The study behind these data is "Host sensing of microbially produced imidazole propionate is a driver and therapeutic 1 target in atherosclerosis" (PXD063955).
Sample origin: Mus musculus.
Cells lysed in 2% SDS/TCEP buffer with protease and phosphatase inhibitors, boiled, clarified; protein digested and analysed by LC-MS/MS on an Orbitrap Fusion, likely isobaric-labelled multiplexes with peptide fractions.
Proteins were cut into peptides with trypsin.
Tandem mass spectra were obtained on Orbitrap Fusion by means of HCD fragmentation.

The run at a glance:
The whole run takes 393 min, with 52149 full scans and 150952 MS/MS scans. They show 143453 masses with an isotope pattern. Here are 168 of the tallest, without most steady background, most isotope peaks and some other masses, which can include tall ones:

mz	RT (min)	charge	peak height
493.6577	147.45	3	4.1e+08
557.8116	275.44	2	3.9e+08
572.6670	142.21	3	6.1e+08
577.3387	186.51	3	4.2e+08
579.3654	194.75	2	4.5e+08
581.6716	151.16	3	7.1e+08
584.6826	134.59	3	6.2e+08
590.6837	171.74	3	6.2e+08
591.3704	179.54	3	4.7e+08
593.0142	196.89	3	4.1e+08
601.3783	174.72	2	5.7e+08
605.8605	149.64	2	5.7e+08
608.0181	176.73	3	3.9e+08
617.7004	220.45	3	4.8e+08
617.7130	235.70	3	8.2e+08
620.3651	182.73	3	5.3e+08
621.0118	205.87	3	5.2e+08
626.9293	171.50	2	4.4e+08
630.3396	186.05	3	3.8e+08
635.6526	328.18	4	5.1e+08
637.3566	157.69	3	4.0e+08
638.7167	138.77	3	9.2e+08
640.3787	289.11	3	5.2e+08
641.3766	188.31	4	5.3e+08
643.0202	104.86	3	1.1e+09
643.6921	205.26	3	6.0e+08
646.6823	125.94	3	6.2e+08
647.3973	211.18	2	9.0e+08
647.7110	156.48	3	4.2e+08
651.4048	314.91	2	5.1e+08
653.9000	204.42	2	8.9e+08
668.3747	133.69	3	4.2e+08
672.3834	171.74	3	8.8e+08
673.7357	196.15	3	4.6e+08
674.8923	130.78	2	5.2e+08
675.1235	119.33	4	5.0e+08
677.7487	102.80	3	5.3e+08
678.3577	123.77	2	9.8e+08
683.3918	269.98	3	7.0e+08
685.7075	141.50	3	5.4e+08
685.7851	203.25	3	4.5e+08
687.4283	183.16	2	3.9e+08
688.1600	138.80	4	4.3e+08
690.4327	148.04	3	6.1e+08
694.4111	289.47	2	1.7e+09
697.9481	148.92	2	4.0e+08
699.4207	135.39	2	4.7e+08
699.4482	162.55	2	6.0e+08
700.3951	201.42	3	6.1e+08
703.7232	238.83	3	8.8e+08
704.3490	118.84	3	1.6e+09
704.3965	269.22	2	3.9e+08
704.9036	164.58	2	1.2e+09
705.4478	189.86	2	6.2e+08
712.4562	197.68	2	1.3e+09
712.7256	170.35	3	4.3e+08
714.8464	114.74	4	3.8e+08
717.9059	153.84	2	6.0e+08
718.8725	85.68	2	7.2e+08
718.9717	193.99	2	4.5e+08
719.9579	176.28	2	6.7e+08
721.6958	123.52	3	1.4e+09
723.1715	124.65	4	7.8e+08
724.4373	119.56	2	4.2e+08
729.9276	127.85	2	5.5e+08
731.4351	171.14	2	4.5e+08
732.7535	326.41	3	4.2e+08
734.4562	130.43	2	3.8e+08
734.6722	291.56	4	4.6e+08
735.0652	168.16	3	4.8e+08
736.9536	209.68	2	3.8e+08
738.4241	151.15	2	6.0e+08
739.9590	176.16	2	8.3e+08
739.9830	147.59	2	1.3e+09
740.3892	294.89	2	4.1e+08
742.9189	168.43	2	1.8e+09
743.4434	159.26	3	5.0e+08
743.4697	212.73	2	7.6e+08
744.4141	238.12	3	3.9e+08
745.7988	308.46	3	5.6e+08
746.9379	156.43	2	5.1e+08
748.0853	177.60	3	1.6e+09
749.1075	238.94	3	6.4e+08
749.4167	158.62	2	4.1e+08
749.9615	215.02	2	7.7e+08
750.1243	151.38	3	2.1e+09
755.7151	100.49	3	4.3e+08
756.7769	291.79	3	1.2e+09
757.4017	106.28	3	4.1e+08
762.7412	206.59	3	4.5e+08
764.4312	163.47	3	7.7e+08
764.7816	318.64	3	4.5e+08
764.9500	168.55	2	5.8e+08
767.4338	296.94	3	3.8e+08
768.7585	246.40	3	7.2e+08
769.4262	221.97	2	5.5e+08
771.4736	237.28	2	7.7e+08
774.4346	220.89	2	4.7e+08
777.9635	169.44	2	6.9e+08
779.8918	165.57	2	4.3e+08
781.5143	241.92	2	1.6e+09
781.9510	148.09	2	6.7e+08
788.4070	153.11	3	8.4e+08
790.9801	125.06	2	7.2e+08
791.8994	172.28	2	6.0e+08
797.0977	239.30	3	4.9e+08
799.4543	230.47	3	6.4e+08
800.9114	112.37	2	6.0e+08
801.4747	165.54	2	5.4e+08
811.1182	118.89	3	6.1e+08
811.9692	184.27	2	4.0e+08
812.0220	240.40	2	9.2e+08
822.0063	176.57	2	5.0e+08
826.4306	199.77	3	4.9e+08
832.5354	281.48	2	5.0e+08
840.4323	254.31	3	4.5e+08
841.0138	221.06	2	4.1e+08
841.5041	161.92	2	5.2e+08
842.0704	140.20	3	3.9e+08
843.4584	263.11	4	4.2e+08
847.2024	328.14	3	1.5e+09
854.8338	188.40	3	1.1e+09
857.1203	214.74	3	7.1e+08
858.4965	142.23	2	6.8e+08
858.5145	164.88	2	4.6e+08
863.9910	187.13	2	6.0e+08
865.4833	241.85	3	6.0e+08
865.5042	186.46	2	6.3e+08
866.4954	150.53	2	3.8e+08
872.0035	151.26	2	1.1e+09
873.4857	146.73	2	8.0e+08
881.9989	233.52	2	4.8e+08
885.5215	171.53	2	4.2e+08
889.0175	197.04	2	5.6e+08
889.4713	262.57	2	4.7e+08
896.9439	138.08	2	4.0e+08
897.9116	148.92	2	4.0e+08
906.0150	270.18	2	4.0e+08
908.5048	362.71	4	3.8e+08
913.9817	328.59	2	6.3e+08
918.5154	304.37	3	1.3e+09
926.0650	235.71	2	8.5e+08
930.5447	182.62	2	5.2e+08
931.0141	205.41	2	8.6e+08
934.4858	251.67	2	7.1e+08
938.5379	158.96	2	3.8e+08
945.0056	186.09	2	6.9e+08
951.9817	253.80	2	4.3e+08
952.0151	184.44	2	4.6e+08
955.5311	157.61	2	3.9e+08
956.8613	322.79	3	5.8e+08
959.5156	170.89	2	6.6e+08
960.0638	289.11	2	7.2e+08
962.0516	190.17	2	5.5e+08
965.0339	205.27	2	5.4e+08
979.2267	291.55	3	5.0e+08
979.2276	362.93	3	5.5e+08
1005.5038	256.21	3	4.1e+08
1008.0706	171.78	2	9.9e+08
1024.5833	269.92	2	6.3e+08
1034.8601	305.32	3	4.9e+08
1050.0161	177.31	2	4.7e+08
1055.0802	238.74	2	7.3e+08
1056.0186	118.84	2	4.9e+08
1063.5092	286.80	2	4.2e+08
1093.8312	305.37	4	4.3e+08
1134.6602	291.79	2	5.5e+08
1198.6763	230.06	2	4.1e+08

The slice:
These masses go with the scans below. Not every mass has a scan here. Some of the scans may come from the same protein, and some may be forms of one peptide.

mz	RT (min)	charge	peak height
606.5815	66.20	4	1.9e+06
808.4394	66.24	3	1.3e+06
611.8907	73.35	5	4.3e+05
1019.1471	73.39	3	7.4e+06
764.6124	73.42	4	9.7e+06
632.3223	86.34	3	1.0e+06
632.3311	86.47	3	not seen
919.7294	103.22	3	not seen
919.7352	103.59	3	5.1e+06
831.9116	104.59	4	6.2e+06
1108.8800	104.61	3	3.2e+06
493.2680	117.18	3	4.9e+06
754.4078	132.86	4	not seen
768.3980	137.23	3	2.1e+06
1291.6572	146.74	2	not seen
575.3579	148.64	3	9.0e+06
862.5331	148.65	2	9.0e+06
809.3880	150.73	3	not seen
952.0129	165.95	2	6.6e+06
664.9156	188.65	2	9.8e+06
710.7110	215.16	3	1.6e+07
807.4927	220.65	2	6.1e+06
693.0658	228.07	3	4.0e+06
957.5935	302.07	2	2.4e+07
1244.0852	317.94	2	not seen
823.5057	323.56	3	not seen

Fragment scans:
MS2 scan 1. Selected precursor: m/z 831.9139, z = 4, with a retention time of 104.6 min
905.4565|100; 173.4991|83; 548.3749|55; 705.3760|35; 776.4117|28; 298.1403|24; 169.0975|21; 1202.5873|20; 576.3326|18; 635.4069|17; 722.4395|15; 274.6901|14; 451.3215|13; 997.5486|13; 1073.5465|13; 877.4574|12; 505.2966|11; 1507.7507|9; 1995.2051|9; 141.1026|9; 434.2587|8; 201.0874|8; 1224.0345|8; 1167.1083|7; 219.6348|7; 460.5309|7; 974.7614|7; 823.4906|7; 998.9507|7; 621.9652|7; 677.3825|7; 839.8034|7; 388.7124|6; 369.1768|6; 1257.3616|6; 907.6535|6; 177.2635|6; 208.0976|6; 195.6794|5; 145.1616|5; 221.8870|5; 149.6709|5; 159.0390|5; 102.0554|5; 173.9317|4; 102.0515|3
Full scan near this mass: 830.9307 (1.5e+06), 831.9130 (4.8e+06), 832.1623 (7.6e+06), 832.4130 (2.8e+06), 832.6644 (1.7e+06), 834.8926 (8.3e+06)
Matched peaks:
102.06	imm E
141.10	internal-PA-CO
169.10	internal-PA
201.09	internal-AE
274.69	y2++
298.14	internal-AEP
369.18	internal-AEPA
434.26	b1
451.32	y1
505.30	b2
548.37	y2
576.33	b3
635.41	y3
677.38	a4
705.38	b4
722.44	y4
776.41	b5
823.49	y5
877.46	a6
905.46	b6
997.55	y7
1073.55	b8
1202.59	b9
Ranking:
  [TMTpro]-EAAEAEPAEPSSPAAEAEGASASSTSSPK[TMTpro] - 99%
Source protein: Myristoylated alanine-rich C-kinase substrate (Marcks, P26645)

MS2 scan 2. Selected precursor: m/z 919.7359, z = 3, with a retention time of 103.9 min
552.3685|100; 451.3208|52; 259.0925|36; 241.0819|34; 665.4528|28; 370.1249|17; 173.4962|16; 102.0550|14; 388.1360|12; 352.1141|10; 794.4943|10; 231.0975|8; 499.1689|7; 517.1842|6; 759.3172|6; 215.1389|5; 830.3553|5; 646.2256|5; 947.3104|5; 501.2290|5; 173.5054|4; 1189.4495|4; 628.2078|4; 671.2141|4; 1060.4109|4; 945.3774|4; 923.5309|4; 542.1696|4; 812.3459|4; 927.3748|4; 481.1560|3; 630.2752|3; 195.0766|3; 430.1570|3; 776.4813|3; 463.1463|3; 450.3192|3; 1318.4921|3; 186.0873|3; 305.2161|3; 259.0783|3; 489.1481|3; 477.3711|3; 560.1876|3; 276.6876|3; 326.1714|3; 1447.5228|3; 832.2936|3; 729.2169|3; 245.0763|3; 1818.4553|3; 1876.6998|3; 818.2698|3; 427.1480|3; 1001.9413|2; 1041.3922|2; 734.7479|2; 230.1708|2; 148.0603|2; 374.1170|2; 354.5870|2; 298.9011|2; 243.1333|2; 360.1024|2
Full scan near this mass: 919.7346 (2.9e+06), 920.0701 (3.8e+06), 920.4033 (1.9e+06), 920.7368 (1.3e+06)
Matched peaks:
102.06	imm E
186.09	internal-GQ
215.14	internal-IT
231.10	internal-EE-CO
241.08	internal-EE-H2O
243.13	internal-EI
245.08	internal-DE
259.09	internal-EE
276.69	y2++
305.22	intact tag
360.10	internal-DDE
370.12	internal-EEE-H2O
374.12	internal-DEE
388.14	internal-EEE
430.16	internal-DGQE
451.32	y1
489.15	internal-DDEE
501.23	b5
552.37	y2
630.28	b6
665.45	y3
759.32	b7
776.48	y4-H2O
794.49	y4
812.35	b8-H2O
830.36	b8
923.53	y5
927.37	b9-H2O
945.38	b9
1060.41	b10
1189.45	b11
1318.49	b12
1447.52	b13
Ranking:
  ISDGQEEADDEEEEEEEEITK[TMTpro] - 99%
Source protein: Protein canopy homolog 4 (Cnpy4, Q8BQ47)

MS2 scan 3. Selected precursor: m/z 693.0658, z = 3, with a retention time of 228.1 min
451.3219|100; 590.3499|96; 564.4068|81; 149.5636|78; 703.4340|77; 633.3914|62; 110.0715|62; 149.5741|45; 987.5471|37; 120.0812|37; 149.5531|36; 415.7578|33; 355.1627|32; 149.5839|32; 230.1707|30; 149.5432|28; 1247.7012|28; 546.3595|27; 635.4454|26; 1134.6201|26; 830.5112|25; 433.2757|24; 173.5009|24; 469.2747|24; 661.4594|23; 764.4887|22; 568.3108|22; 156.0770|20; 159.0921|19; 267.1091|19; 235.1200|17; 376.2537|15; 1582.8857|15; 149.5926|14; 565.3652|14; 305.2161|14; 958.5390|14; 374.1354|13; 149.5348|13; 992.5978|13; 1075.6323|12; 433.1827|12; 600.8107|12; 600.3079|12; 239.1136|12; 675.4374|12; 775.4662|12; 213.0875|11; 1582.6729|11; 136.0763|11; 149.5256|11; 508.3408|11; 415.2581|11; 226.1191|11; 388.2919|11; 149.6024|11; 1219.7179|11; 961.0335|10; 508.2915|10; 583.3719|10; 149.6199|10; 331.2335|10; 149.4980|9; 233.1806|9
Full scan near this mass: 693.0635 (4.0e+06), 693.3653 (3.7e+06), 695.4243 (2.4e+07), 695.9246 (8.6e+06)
Matched peaks:
110.07	imm H
120.08	imm F
305.22	intact tag
355.16	internal-PQE
415.76	y4++
433.28	b1
451.32	y1
546.36	b2
564.41	y2
633.39	b3
675.44	y3-H2O
830.51	y4
987.55	b6
1134.62	b7
1247.70	b8
Ranking:
  [TMTpro]-QISPQEFLHELK[TMTpro] - 90%
Source protein: Protein diaphanous homolog 3 (Diaph3, Q9Z207)

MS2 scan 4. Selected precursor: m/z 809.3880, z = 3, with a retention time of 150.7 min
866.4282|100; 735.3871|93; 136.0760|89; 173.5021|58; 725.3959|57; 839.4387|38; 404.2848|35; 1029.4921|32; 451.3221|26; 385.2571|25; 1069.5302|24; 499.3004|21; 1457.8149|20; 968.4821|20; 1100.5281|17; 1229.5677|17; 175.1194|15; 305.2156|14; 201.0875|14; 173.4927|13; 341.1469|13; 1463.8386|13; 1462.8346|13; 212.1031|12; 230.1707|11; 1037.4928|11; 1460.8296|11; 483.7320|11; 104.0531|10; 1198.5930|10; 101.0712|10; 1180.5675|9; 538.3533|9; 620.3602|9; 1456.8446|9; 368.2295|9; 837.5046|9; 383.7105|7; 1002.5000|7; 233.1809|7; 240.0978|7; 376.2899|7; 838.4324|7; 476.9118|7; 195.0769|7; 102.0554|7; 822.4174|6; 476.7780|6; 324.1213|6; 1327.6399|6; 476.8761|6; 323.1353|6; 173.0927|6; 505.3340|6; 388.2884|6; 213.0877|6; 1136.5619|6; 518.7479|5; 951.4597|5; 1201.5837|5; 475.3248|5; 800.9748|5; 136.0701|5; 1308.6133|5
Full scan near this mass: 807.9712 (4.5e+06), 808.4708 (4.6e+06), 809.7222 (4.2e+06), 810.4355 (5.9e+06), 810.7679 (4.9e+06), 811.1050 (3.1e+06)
Matched peaks:
101.07	imm Q
102.06	imm E
104.05	imm M
136.08	imm Y
173.09	internal-AE-CO
175.12	y1
201.09	internal-AE
212.10	internal-NP
305.22	intact tag
323.14	internal-ENP-H2O
341.15	internal-ENP
368.23	y3-NH3
376.29	a1
385.26	y3
404.28	b1
499.30	y4
505.33	b2
620.36	b3
725.40	y6
735.39	b4
822.42	y7-NH3
838.43	a5
839.44	y7
866.43	b5
951.46	y8-NH3
968.48	y8
1029.49	b6
1069.53	y9
1100.53	b7
1180.57	y10-NH3
1201.58	a8
1229.57	b8
1308.61	y11-H2O
Ranking:
  [TMTpro]-VTDDMYAEQTENPENPLR - 99%
Source protein: Transcriptional regulator QRICH1 (Qrich1, Q3UA37)

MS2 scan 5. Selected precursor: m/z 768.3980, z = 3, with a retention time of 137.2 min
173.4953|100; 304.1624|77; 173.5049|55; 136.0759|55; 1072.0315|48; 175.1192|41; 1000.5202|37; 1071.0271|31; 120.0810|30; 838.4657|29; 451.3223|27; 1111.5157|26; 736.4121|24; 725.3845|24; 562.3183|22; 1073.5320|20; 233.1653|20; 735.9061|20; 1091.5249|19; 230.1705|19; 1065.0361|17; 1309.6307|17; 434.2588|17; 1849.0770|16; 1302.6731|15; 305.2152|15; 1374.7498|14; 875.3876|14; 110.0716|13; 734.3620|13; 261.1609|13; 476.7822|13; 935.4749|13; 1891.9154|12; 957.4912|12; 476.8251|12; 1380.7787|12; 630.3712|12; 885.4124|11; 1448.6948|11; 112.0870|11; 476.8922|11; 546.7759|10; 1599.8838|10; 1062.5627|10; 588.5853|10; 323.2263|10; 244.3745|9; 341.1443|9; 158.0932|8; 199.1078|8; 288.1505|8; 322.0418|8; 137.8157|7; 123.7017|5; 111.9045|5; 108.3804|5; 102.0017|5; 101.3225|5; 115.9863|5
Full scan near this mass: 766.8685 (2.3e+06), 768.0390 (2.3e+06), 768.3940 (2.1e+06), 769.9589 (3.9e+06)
Matched peaks:
112.09	imm R-NH3
136.08	imm Y
158.09	y1-NH3
175.12	y1
288.15	y4++
304.16	y2
305.22	intact tag
434.26	b1
562.32	b2
725.38	b3
838.47	b4
875.39	y7-NH3
935.47	y15++
1000.52	b14++
1065.04	b15++
1302.67	y11
1448.69	y12-NH3
1599.88	b11
Ranking:
  [TMTpro]-EQYIYPTIVSTERDER - 99%
Source protein: Pseudouridylate synthase 1 homolog (Pus1, Q9WU56)

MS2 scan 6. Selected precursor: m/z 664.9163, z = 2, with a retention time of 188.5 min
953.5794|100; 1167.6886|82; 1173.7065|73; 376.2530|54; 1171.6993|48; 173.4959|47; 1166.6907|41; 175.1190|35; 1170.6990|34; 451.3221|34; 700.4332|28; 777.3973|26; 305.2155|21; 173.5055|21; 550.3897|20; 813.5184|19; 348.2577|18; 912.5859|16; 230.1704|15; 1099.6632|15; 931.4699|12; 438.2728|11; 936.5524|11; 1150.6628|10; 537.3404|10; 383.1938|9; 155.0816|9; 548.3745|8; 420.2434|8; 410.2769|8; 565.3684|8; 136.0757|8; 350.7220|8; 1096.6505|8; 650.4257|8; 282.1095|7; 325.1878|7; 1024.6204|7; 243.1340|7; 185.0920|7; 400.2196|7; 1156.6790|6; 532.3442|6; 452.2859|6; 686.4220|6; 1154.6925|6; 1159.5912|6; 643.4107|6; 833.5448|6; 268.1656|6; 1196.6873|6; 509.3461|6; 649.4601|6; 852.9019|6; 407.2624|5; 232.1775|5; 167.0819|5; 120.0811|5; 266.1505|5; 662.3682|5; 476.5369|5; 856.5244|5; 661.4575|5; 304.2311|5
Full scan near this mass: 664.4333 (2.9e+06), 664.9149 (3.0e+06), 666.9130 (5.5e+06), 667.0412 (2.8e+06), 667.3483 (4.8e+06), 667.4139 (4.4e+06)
Matched peaks:
175.12	y1
268.17	internal-PGL
305.22	intact tag
325.19	internal-PGLG
348.26	a1
376.25	b1
400.22	y3-NH3
438.27	internal-PGLGL
537.34	internal-PGLGLV
643.41	b4
686.42	y6
700.43	b5
813.52	b6
856.52	y8
912.59	b7
936.55	y9-NH3
953.58	y9
Ranking:
  [TMTpro]-APGLGLVLER - 99%
Source protein: Pseudouridylate synthase 1 homolog (Pus1, Q9WU56)

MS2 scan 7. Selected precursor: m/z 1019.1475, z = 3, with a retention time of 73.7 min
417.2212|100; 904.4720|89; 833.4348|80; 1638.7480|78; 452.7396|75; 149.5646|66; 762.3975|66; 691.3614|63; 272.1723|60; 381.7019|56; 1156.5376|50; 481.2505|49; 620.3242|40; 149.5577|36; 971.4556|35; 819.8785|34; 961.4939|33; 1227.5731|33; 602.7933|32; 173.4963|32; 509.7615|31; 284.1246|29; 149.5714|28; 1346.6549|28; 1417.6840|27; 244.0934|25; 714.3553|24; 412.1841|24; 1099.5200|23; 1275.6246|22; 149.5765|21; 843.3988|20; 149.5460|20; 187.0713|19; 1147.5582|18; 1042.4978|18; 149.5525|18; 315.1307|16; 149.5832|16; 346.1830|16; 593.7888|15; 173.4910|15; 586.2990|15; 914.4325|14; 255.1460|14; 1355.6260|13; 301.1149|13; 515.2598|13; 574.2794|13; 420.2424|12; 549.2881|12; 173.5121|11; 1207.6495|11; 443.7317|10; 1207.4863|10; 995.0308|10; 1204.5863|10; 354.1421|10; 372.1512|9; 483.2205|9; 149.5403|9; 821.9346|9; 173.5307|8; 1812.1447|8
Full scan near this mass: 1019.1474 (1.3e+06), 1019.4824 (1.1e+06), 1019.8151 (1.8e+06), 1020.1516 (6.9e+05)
Matched peaks:
187.07	internal-GE
244.09	internal-GGE
255.15	y2-NH3
272.17	y2
284.12	internal-PGE
301.11	internal-GGEG
315.13	internal-GEQ
412.18	internal-PGEQ
420.24	b1
483.22	internal-PGEQA
515.26	y5
549.29	b2
586.30	y6
620.32	b3
691.36	b4
714.36	y8
762.40	b5
819.88	y19++
833.43	b6
843.40	y9
904.47	b7
914.43	y10
961.49	b8
971.46	y11
1042.50	y12
1099.52	y13
1147.56	b10
1156.54	y14
1204.59	b11
1227.57	y15
1275.62	b12
1346.65	b13
1355.63	y16
1417.68	b14
1638.75	y19
Ranking:
  [TMTpro]-DEAAAAAGGEGAAAPGEQAGGAGAEGAAGGEPR - 99%
Source protein: Myristoylated alanine-rich C-kinase substrate (Marcks, P26645)

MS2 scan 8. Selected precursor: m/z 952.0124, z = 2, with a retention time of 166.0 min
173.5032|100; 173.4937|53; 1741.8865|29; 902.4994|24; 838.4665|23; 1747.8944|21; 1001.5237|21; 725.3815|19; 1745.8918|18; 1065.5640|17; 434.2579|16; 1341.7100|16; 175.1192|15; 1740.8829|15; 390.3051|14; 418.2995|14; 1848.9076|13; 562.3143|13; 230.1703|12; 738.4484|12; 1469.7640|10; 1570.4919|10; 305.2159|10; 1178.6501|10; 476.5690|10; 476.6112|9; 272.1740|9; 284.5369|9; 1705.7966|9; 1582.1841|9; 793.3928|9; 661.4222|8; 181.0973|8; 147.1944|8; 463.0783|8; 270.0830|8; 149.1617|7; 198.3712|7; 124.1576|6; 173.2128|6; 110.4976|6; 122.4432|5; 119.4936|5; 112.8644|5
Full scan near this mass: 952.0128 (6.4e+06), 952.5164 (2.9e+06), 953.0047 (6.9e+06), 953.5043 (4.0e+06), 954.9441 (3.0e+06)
Compared with scan 5, this peptide measures about 400.16 Da lighter. The peaks in common include that scan's b1, b2, b3, b4 and y1. Shifted by that mass: that scan's y11 to 902.50 (y8 here).
Matched peaks:
175.12	y1
305.22	intact tag
434.26	b1
562.31	b2
725.38	b3
838.47	b4
902.50	y8
1001.52	b5
1065.56	y9
1178.65	y10
1341.71	y11
1469.76	y12
Ranking:
  [TMTpro]-EQYIYPTIVSTER - 99%
Source protein: Pseudouridylate synthase 1 homolog (Pus1, Q9WU56)

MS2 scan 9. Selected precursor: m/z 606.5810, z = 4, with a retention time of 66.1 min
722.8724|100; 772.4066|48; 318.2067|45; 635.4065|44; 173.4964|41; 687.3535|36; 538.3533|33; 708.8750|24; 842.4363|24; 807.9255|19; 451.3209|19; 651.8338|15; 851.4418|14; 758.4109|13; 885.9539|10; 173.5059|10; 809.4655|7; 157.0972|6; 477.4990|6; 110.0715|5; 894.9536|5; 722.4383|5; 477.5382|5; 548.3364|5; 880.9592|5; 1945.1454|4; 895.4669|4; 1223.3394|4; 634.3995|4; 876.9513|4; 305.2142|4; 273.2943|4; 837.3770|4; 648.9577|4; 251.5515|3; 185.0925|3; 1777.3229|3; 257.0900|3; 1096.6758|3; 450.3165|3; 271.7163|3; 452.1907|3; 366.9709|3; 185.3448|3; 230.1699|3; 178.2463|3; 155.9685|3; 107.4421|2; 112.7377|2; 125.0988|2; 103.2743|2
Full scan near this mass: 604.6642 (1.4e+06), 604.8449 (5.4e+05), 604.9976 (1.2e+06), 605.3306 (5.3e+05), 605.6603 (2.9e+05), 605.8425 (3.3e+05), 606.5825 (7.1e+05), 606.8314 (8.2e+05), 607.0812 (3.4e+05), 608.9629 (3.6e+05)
Matched peaks:
157.10	internal-SP-CO
185.09	internal-SP
305.21	intact tag
318.21	y3++
451.32	y1
538.35	y2
635.41	y3
651.83	b10++
687.35	b11++
722.44	y4
722.87	b12++
772.41	b13++
807.93	b14++
809.47	y5
842.44	b15-H2O++
851.44	b15++
885.95	b16-H2O++
894.95	b16++
Ranking:
  [TMTpro]-GEATAERPGEAAVASSPSK[TMTpro] - 99%
Source protein: Myristoylated alanine-rich C-kinase substrate (Marcks, P26645)

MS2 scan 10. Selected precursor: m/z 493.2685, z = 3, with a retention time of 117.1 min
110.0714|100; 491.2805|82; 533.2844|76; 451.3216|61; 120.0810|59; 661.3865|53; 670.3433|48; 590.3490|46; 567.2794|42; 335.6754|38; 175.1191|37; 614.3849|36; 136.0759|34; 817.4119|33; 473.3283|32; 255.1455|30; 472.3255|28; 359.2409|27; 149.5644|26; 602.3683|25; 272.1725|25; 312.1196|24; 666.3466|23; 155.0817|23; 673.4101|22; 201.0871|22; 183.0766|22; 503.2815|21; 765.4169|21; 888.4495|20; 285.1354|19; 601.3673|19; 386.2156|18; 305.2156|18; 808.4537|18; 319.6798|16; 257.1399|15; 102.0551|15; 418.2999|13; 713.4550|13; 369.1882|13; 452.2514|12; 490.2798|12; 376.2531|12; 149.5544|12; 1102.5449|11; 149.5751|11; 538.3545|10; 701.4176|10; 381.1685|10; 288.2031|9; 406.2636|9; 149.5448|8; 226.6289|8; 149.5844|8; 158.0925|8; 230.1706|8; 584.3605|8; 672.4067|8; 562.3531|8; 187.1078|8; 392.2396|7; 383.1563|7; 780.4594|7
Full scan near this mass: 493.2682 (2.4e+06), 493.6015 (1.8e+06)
Matched peaks:
110.07	imm H
120.08	imm F
158.09	y1-NH3
175.12	y1
255.15	y2-NH3
257.14	internal-FH-CO
272.17	y2
285.14	internal-FH
305.22	intact tag
335.68	y5++
369.19	y3-NH3
376.25	b1
386.22	y3
491.28	b2
533.28	y4
562.35	a3
590.35	b3
661.39	b4
670.34	y5
780.46	a5
808.45	b5
817.41	y6
888.45	y7
1102.54	y9
Ranking:
  [TMTpro]-ADVAFHFNPR - 99%
Source protein: Galectin-4 (Lgals4, Q8K419) (or a close relative)

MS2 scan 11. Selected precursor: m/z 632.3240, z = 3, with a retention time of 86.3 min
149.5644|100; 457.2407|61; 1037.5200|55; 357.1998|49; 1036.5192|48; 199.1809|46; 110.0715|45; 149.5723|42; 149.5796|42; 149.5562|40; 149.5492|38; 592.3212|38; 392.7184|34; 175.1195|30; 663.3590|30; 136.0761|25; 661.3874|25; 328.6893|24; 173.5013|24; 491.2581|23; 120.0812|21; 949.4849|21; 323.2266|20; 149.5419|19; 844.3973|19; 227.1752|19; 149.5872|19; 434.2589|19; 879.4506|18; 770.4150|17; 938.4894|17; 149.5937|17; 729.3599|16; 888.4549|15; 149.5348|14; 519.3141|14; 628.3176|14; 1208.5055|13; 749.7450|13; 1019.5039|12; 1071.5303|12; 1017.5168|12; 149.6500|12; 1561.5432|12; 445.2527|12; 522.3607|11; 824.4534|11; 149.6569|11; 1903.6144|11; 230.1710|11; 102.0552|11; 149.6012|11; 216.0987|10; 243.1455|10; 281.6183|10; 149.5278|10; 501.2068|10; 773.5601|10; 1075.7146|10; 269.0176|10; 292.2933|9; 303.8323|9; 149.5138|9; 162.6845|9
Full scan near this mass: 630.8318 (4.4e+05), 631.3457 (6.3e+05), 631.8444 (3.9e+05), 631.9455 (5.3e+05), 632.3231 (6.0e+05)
Matched peaks:
102.06	imm E
110.07	imm H
136.08	imm Y
175.12	y1
434.26	b1
491.26	y5
628.32	y6
661.39	b3
729.36	y7
824.45	b4
844.40	y8
938.49	b5
1071.53	y10
Ranking:
  [TMTpro]-ELNYNLDTHASTGR - 99%
Source protein: Protein diaphanous homolog 3 (Diaph3, Q9Z207)

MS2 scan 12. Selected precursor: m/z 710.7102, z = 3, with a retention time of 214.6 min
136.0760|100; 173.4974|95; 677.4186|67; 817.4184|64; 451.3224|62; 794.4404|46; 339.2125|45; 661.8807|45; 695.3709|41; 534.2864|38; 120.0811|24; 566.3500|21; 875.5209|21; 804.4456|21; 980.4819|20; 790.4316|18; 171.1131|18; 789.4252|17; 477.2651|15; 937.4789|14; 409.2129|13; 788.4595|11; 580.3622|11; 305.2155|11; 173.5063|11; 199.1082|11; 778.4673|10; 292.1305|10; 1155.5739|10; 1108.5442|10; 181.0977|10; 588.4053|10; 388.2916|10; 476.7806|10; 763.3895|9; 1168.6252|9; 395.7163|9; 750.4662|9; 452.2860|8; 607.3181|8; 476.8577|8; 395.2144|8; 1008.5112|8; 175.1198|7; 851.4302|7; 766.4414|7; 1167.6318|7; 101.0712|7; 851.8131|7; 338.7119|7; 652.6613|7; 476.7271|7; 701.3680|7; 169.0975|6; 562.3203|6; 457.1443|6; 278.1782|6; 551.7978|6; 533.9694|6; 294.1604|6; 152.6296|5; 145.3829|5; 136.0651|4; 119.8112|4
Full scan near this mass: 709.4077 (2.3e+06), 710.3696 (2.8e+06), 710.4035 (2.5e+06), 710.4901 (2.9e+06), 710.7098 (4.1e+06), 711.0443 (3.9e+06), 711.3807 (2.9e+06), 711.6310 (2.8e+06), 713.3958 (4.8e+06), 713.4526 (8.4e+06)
Matched peaks:
101.07	imm Q
120.08	imm F
136.08	imm Y
171.11	internal-PT-CO
181.10	internal-PT-H2O
199.11	internal-PT
292.13	internal-YQ
305.22	intact tag
339.21	y3++
451.32	y1
477.27	b2
534.29	b3
580.36	y2
677.42	y3
778.47	y4
789.43	a5
817.42	b5
875.52	y5
980.48	b6
1108.54	b7
Ranking:
  [TMTpro]-GDGPWYQFPTPEK[TMTpro] - 99%
Source protein: NADH dehydrogenase [ubiquinone] 1 beta subcomplex subunit 5, mitochondrial (Ndufb5, Q9CQH3)

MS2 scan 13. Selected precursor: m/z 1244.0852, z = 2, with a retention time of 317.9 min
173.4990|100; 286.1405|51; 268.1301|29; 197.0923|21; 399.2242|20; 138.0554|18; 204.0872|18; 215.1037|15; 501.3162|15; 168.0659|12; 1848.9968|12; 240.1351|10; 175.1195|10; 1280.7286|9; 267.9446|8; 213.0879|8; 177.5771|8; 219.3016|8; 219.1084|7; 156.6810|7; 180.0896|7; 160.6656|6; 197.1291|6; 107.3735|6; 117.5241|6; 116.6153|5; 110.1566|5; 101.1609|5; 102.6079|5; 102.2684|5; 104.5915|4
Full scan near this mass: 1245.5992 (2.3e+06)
Matched peaks: no ion series assigned
Ranking: no reliable match

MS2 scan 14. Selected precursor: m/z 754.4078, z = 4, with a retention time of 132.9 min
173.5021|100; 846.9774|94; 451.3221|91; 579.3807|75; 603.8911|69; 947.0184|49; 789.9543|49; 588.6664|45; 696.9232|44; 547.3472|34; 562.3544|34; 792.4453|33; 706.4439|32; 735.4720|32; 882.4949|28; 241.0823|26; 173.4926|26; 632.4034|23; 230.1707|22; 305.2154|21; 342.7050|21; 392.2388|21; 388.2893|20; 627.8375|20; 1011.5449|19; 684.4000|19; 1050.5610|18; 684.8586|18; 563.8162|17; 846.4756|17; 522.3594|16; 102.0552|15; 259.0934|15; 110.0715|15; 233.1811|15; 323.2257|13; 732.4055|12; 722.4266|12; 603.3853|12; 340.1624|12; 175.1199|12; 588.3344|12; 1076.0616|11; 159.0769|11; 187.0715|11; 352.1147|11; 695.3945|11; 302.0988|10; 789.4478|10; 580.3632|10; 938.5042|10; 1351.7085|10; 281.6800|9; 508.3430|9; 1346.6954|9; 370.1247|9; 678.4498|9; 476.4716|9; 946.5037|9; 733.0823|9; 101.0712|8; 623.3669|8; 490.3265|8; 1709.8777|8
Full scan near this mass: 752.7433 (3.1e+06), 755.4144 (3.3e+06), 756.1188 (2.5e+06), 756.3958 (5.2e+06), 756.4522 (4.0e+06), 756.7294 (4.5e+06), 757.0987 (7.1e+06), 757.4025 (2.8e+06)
Matched peaks:
101.07	imm Q
102.06	imm E
159.08	internal-GE-CO
187.07	internal-GE
241.08	internal-EE-H2O
259.09	internal-EE
281.68	y2-NH3++
302.10	internal-GED
305.22	intact tag
451.32	y1
490.33	b3++
547.35	b5++
562.35	y2-NH3
579.38	y2
603.89	b6++
632.40	b7++
678.45	y3
696.92	b8++
735.47	y4
789.95	b10++
846.98	b11++
882.49	b12++
938.50	b13-NH3++
947.02	b13++
1011.54	b14++
1076.06	b15++
Ranking:
  [TMTpro]-K[TMTpro]ELGGLGEDANAEEEEGVQK[TMTpro] - 99%
Source protein: Protein canopy homolog 3 (Cnpy3, Q9DAU1)

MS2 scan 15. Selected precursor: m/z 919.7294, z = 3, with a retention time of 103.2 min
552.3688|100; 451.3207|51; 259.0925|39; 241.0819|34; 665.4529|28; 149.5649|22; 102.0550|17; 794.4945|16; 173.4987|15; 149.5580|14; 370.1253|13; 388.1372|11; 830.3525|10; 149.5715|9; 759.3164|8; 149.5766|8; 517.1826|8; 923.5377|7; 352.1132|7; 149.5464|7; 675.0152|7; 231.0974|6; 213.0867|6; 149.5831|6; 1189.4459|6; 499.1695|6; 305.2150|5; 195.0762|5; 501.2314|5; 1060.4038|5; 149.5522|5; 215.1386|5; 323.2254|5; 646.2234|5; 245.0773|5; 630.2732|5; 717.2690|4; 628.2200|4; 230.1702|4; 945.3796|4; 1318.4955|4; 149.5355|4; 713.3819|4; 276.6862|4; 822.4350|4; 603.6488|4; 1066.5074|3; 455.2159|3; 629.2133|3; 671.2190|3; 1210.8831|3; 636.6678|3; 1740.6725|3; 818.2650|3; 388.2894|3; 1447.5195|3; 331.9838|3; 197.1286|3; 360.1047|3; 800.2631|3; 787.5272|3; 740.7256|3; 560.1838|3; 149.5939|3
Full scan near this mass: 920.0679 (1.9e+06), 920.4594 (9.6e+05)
Same precursor as scan 2. Recurring here: scan 2's b11, b12, y1, y2, y2++, y3, y4 and y5.
Matched peaks:
102.06	imm E
197.13	internal-IT-H2O
215.14	internal-IT
231.10	internal-EE-CO
241.08	internal-EE-H2O
245.08	internal-DE
259.09	internal-EE
276.69	y2++
305.22	intact tag
360.10	internal-DDE
370.13	internal-EEE-H2O
388.14	internal-EEE
451.32	y1
501.23	b5
552.37	y2
630.27	b6
665.45	y3
759.32	b7
794.49	y4
830.35	b8
923.54	y5
945.38	b9
1060.40	b10
1189.45	b11
1318.50	b12
Ranking:
  ISDGQEEADDEEEEEEEEITK[TMTpro] - 90%
Source protein: Protein canopy homolog 4 (Cnpy4, Q8BQ47)

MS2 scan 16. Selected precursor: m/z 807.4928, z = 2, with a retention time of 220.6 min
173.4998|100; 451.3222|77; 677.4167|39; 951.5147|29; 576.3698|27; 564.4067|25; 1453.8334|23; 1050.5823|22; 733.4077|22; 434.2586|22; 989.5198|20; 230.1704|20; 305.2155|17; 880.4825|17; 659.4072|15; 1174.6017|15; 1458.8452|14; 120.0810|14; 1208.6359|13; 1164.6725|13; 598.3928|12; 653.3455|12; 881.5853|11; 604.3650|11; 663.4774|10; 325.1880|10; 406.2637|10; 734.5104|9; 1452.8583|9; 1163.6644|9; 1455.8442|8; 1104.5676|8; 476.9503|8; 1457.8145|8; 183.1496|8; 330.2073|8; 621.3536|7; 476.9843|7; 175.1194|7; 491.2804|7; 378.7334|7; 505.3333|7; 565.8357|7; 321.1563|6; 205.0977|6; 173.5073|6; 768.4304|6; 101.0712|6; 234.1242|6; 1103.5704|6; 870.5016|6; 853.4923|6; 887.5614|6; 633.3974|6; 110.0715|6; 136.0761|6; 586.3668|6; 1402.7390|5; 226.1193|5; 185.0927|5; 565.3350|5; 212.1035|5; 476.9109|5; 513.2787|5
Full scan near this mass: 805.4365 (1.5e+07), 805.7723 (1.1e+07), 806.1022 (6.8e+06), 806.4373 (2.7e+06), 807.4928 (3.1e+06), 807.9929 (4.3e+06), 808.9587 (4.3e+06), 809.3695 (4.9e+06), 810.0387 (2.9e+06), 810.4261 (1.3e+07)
Matched peaks:
120.08	imm F
305.22	intact tag
406.26	a1
434.26	b1
451.32	y1
491.28	b2
564.41	y2
576.37	a3
604.37	b3
663.48	y3
733.41	b4
734.51	y4
880.48	b5
881.59	y5
951.51	b6
1050.58	b7
1163.66	b8
Ranking:
  [TMTpro]-EGLEFAVIK[TMTpro] - 99%
Source protein: Pseudouridylate synthase 1 homolog (Pus1, Q9WU56)

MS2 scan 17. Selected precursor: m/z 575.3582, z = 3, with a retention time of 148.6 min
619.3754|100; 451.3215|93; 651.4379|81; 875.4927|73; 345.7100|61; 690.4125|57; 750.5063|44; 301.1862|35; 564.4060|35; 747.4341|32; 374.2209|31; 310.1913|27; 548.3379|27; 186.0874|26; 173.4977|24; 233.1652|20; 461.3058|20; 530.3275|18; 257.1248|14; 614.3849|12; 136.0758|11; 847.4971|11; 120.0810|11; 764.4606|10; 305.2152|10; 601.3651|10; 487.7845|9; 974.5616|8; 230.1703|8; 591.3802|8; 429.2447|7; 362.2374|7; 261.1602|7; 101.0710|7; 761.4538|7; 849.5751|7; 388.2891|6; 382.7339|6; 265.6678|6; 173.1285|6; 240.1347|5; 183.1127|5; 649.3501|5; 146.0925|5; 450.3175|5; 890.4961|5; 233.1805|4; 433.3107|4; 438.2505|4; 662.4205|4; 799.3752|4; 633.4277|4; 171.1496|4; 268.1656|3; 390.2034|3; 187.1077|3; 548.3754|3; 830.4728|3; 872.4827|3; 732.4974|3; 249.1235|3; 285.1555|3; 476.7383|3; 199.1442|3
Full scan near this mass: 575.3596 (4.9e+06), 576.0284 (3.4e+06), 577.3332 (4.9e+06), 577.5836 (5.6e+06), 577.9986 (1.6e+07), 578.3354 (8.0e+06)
Matched peaks:
101.07	imm Q
171.15	internal-VV-CO
186.09	internal-GQ
187.11	internal-VS
199.14	internal-VV
257.12	internal-AGQ
285.16	internal-GQV
305.22	intact tag
362.24	b1
433.31	a2
451.32	y1
461.31	b2
530.33	b3-H2O
548.34	b3
564.41	y2
591.38	a4
601.37	b4-H2O
619.38	b4
633.43	y3-H2O
651.44	y3
662.42	a5
690.41	b5
732.50	y4-H2O
747.43	b6
750.51	y4
847.50	a7
849.58	y5
875.49	b7
974.56	b8
Ranking:
  [TMTpro]-GVSAAGQVVSLK[TMTpro] - 99%
Source protein: Pseudouridylate synthase 1 homolog (Pus1, Q9WU56)

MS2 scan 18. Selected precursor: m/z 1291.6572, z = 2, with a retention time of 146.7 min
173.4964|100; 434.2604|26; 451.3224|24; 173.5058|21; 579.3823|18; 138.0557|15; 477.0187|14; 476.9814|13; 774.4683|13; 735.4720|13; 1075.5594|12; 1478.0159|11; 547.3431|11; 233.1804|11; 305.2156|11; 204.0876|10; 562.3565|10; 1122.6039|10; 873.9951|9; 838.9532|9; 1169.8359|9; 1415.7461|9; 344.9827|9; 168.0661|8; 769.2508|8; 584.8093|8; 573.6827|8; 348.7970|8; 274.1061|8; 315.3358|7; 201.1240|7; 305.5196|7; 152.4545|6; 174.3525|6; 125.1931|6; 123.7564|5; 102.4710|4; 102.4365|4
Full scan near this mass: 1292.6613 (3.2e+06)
Against scan 14, this peptide measures about 432.30 Da lighter. The peaks in common include scan 14's y1, y2 and y4.
Matched peaks:
305.22	intact tag
434.26	b1
451.32	y1
547.34	b2
562.36	y2-NH3
579.38	y2
735.47	y4
774.47	b5
1075.56	b8
1122.60	y7
Ranking:
  [TMTpro]-ELGGLGEDANAEEEEGVQK[TMTpro] - 90%
Source protein: Protein canopy homolog 3 (Cnpy3, Q9DAU1)

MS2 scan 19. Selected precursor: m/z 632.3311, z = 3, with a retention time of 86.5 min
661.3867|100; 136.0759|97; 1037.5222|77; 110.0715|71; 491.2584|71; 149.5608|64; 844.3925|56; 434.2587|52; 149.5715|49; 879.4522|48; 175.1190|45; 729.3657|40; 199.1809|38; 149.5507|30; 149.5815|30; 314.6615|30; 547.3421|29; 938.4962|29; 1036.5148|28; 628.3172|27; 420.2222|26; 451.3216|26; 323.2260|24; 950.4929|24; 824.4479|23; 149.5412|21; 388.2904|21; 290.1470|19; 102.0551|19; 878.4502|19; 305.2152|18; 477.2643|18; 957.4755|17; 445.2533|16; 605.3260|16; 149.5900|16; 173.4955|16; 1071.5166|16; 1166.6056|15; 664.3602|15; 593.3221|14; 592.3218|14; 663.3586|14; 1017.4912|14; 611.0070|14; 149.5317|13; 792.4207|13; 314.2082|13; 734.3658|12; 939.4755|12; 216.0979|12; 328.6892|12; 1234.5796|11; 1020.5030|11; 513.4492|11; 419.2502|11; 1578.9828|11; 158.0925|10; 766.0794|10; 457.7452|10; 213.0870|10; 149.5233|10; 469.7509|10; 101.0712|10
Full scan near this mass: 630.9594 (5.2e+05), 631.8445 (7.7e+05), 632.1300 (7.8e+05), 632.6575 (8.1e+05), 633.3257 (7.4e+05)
Same precursor as scan 11 and at about the same time. Shared peaks include scan 11's b4, b5, y1, y5, y6, y7, y8 and y10.
Matched peaks:
102.06	imm E
110.07	imm H
136.08	imm Y
158.09	y1-NH3
175.12	y1
305.22	intact tag
314.66	y6++
420.22	y4
434.26	b1
491.26	y5
547.34	b2
628.32	y6
661.39	b3
729.37	y7
824.45	b4
844.39	y8
938.50	b5
939.48	y9-H2O
957.48	y9
1071.52	y10
1166.61	b7
1234.58	y11
Ranking:
  [TMTpro]-ELNYNLDTHASTGR - 90%
Source protein: Protein diaphanous homolog 3 (Diaph3, Q9Z207)

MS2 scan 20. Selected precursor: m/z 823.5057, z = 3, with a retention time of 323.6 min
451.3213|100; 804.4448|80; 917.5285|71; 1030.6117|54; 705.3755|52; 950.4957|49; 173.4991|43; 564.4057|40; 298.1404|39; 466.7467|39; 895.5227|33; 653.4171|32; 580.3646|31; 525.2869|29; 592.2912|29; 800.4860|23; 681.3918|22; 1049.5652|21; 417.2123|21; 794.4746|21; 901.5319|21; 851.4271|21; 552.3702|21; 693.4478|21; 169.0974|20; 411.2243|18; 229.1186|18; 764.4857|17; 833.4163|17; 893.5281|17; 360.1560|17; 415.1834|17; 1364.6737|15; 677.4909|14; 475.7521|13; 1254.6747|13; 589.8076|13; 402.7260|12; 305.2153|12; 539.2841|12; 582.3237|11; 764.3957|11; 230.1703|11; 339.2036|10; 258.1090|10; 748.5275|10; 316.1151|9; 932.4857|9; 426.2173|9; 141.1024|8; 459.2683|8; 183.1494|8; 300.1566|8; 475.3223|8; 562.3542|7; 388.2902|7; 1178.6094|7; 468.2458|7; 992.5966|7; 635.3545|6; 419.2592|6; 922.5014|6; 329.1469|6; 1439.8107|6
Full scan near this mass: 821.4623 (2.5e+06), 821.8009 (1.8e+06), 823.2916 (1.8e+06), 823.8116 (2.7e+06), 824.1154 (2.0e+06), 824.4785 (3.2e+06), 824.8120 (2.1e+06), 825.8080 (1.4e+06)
Matched peaks:
305.22	intact tag
451.32	y1
564.41	y2
681.39	y10++
693.45	y3
764.49	y4
Ranking:
  [TMTpro]-LRTK[TMTpro]TPNTSPAELK[TMTpro] - 85%
Source protein: Vitamin D-binding protein (Gc, P21614)
Apparently also in the isolation window: [TMTpro]-GLC[Carbamidomethyl]ESVVEADLVEALEK[TMTpro] (3+), giving b2 475.32, y2 580.36, b3 635.35, b4 764.40, b5 851.43, y5 893.53, b6 950.50, y6 992.60, b7 1049.57, b8 1178.61, b10 1364.67

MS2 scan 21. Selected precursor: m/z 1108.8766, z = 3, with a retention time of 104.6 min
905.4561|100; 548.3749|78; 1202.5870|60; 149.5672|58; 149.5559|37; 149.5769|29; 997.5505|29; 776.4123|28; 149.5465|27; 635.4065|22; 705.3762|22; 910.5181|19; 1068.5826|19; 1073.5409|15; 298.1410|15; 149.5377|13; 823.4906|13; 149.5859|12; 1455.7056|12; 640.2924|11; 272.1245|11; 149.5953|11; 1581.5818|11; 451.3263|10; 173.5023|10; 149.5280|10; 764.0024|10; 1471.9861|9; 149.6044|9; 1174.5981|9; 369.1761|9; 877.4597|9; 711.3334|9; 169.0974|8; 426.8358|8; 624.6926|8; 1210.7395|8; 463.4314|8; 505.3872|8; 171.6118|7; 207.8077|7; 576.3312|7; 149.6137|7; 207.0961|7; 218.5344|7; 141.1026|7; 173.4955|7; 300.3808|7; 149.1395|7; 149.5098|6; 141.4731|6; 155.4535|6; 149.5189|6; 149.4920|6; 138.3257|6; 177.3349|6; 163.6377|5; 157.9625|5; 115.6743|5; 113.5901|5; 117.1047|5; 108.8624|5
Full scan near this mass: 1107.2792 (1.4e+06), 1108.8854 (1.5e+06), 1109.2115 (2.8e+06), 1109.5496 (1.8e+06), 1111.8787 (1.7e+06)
The same neutral mass as scan 1, at another charge and at about the same time. The peaks in common include scan 1's b5, b6, b8, b9, y2, y3, y5 and y7.
Matched peaks:
141.10	internal-PA-CO
169.10	internal-PA
272.12	internal-AAE
298.14	internal-AEP
369.18	internal-AEPA
548.37	y2
576.33	b3
635.41	y3
705.38	b4
776.41	b5
823.49	y5
877.46	a6
905.46	b6
910.52	y6
997.55	y7
1068.58	y8
1073.54	b8
1174.60	a9
1202.59	b9
1455.71	b12-H2O
Ranking:
  [TMTpro]-EAAEAEPAEPSSPAAEAEGASASSTSSPK[TMTpro] - 90%
Source protein: Myristoylated alanine-rich C-kinase substrate (Marcks, P26645)

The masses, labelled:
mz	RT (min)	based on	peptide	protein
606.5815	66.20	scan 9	[TMTpro]-GEATAERPGEAAVASSPSK[TMTpro]	Marcks
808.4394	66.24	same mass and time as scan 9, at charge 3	[TMTpro]-GEATAERPGEAAVASSPSK[TMTpro]	Marcks
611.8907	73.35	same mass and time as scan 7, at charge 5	[TMTpro]-DEAAAAAGGEGAAAPGEQAGGAGAEGAAGGEPR	Marcks
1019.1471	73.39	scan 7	[TMTpro]-DEAAAAAGGEGAAAPGEQAGGAGAEGAAGGEPR	Marcks
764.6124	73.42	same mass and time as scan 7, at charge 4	[TMTpro]-DEAAAAAGGEGAAAPGEQAGGAGAEGAAGGEPR	Marcks
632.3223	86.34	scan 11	[TMTpro]-ELNYNLDTHASTGR	Diaph3
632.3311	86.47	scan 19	[TMTpro]-ELNYNLDTHASTGR	Diaph3
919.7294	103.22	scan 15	ISDGQEEADDEEEEEEEEITK[TMTpro]	Cnpy4
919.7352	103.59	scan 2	ISDGQEEADDEEEEEEEEITK[TMTpro]	Cnpy4
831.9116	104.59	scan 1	[TMTpro]-EAAEAEPAEPSSPAAEAEGASASSTSSPK[TMTpro]	Marcks
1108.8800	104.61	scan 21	[TMTpro]-EAAEAEPAEPSSPAAEAEGASASSTSSPK[TMTpro]	Marcks
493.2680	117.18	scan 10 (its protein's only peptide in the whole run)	[TMTpro]-ADVAFHFNPR	Lgals4 (or a close relative) (rests on one peptide)
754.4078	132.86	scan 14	[TMTpro]-K[TMTpro]ELGGLGEDANAEEEEGVQK[TMTpro]	Cnpy3
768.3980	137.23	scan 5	[TMTpro]-EQYIYPTIVSTERDER	Pus1
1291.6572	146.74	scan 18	[TMTpro]-ELGGLGEDANAEEEEGVQK[TMTpro]	Cnpy3
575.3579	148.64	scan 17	[TMTpro]-GVSAAGQVVSLK[TMTpro]	Pus1
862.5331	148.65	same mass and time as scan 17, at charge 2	[TMTpro]-GVSAAGQVVSLK[TMTpro]	Pus1
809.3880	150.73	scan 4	[TMTpro]-VTDDMYAEQTENPENPLR	Qrich1
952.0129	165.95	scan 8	[TMTpro]-EQYIYPTIVSTER	Pus1
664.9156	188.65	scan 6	[TMTpro]-APGLGLVLER	Pus1
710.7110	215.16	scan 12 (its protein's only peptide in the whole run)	[TMTpro]-GDGPWYQFPTPEK[TMTpro]	Ndufb5 (rests on one peptide)
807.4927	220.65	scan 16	[TMTpro]-EGLEFAVIK[TMTpro]	Pus1
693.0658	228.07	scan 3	[TMTpro]-QISPQEFLHELK[TMTpro]	Diaph3
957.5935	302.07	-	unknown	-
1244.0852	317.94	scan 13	unknown	-
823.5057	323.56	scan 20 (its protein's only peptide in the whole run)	[TMTpro]-LRTK[TMTpro]TPNTSPAELK[TMTpro]	Gc (rests on one peptide)

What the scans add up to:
- Scans 1, 7, 9 and 21: 3 peptides of Myristoylated alanine-rich C-kinase substrate (Marcks, P26645). These scans cover residues 12-30, 102-130 and 187-219 of its 309 residues.
- Scans 3, 11 and 19: 2 peptides of Protein diaphanous homolog 3 (Diaph3, Q9Z207). These scans cover residues 152-163 and 1114-1127 of its 1171 residues.
- Scans 5, 6, 8, 16 and 17: 5 peptides of Pseudouridylate synthase 1 homolog (Pus1, Q9WU56). These scans cover residues 144-155, 271-279, 324-333 and 366-381 of its 423 residues.
- Scans 14 and 18: 2 peptides of Protein canopy homolog 3 (Cnpy3, Q9DAU1). These scans cover residues 245-264 of its 276 residues.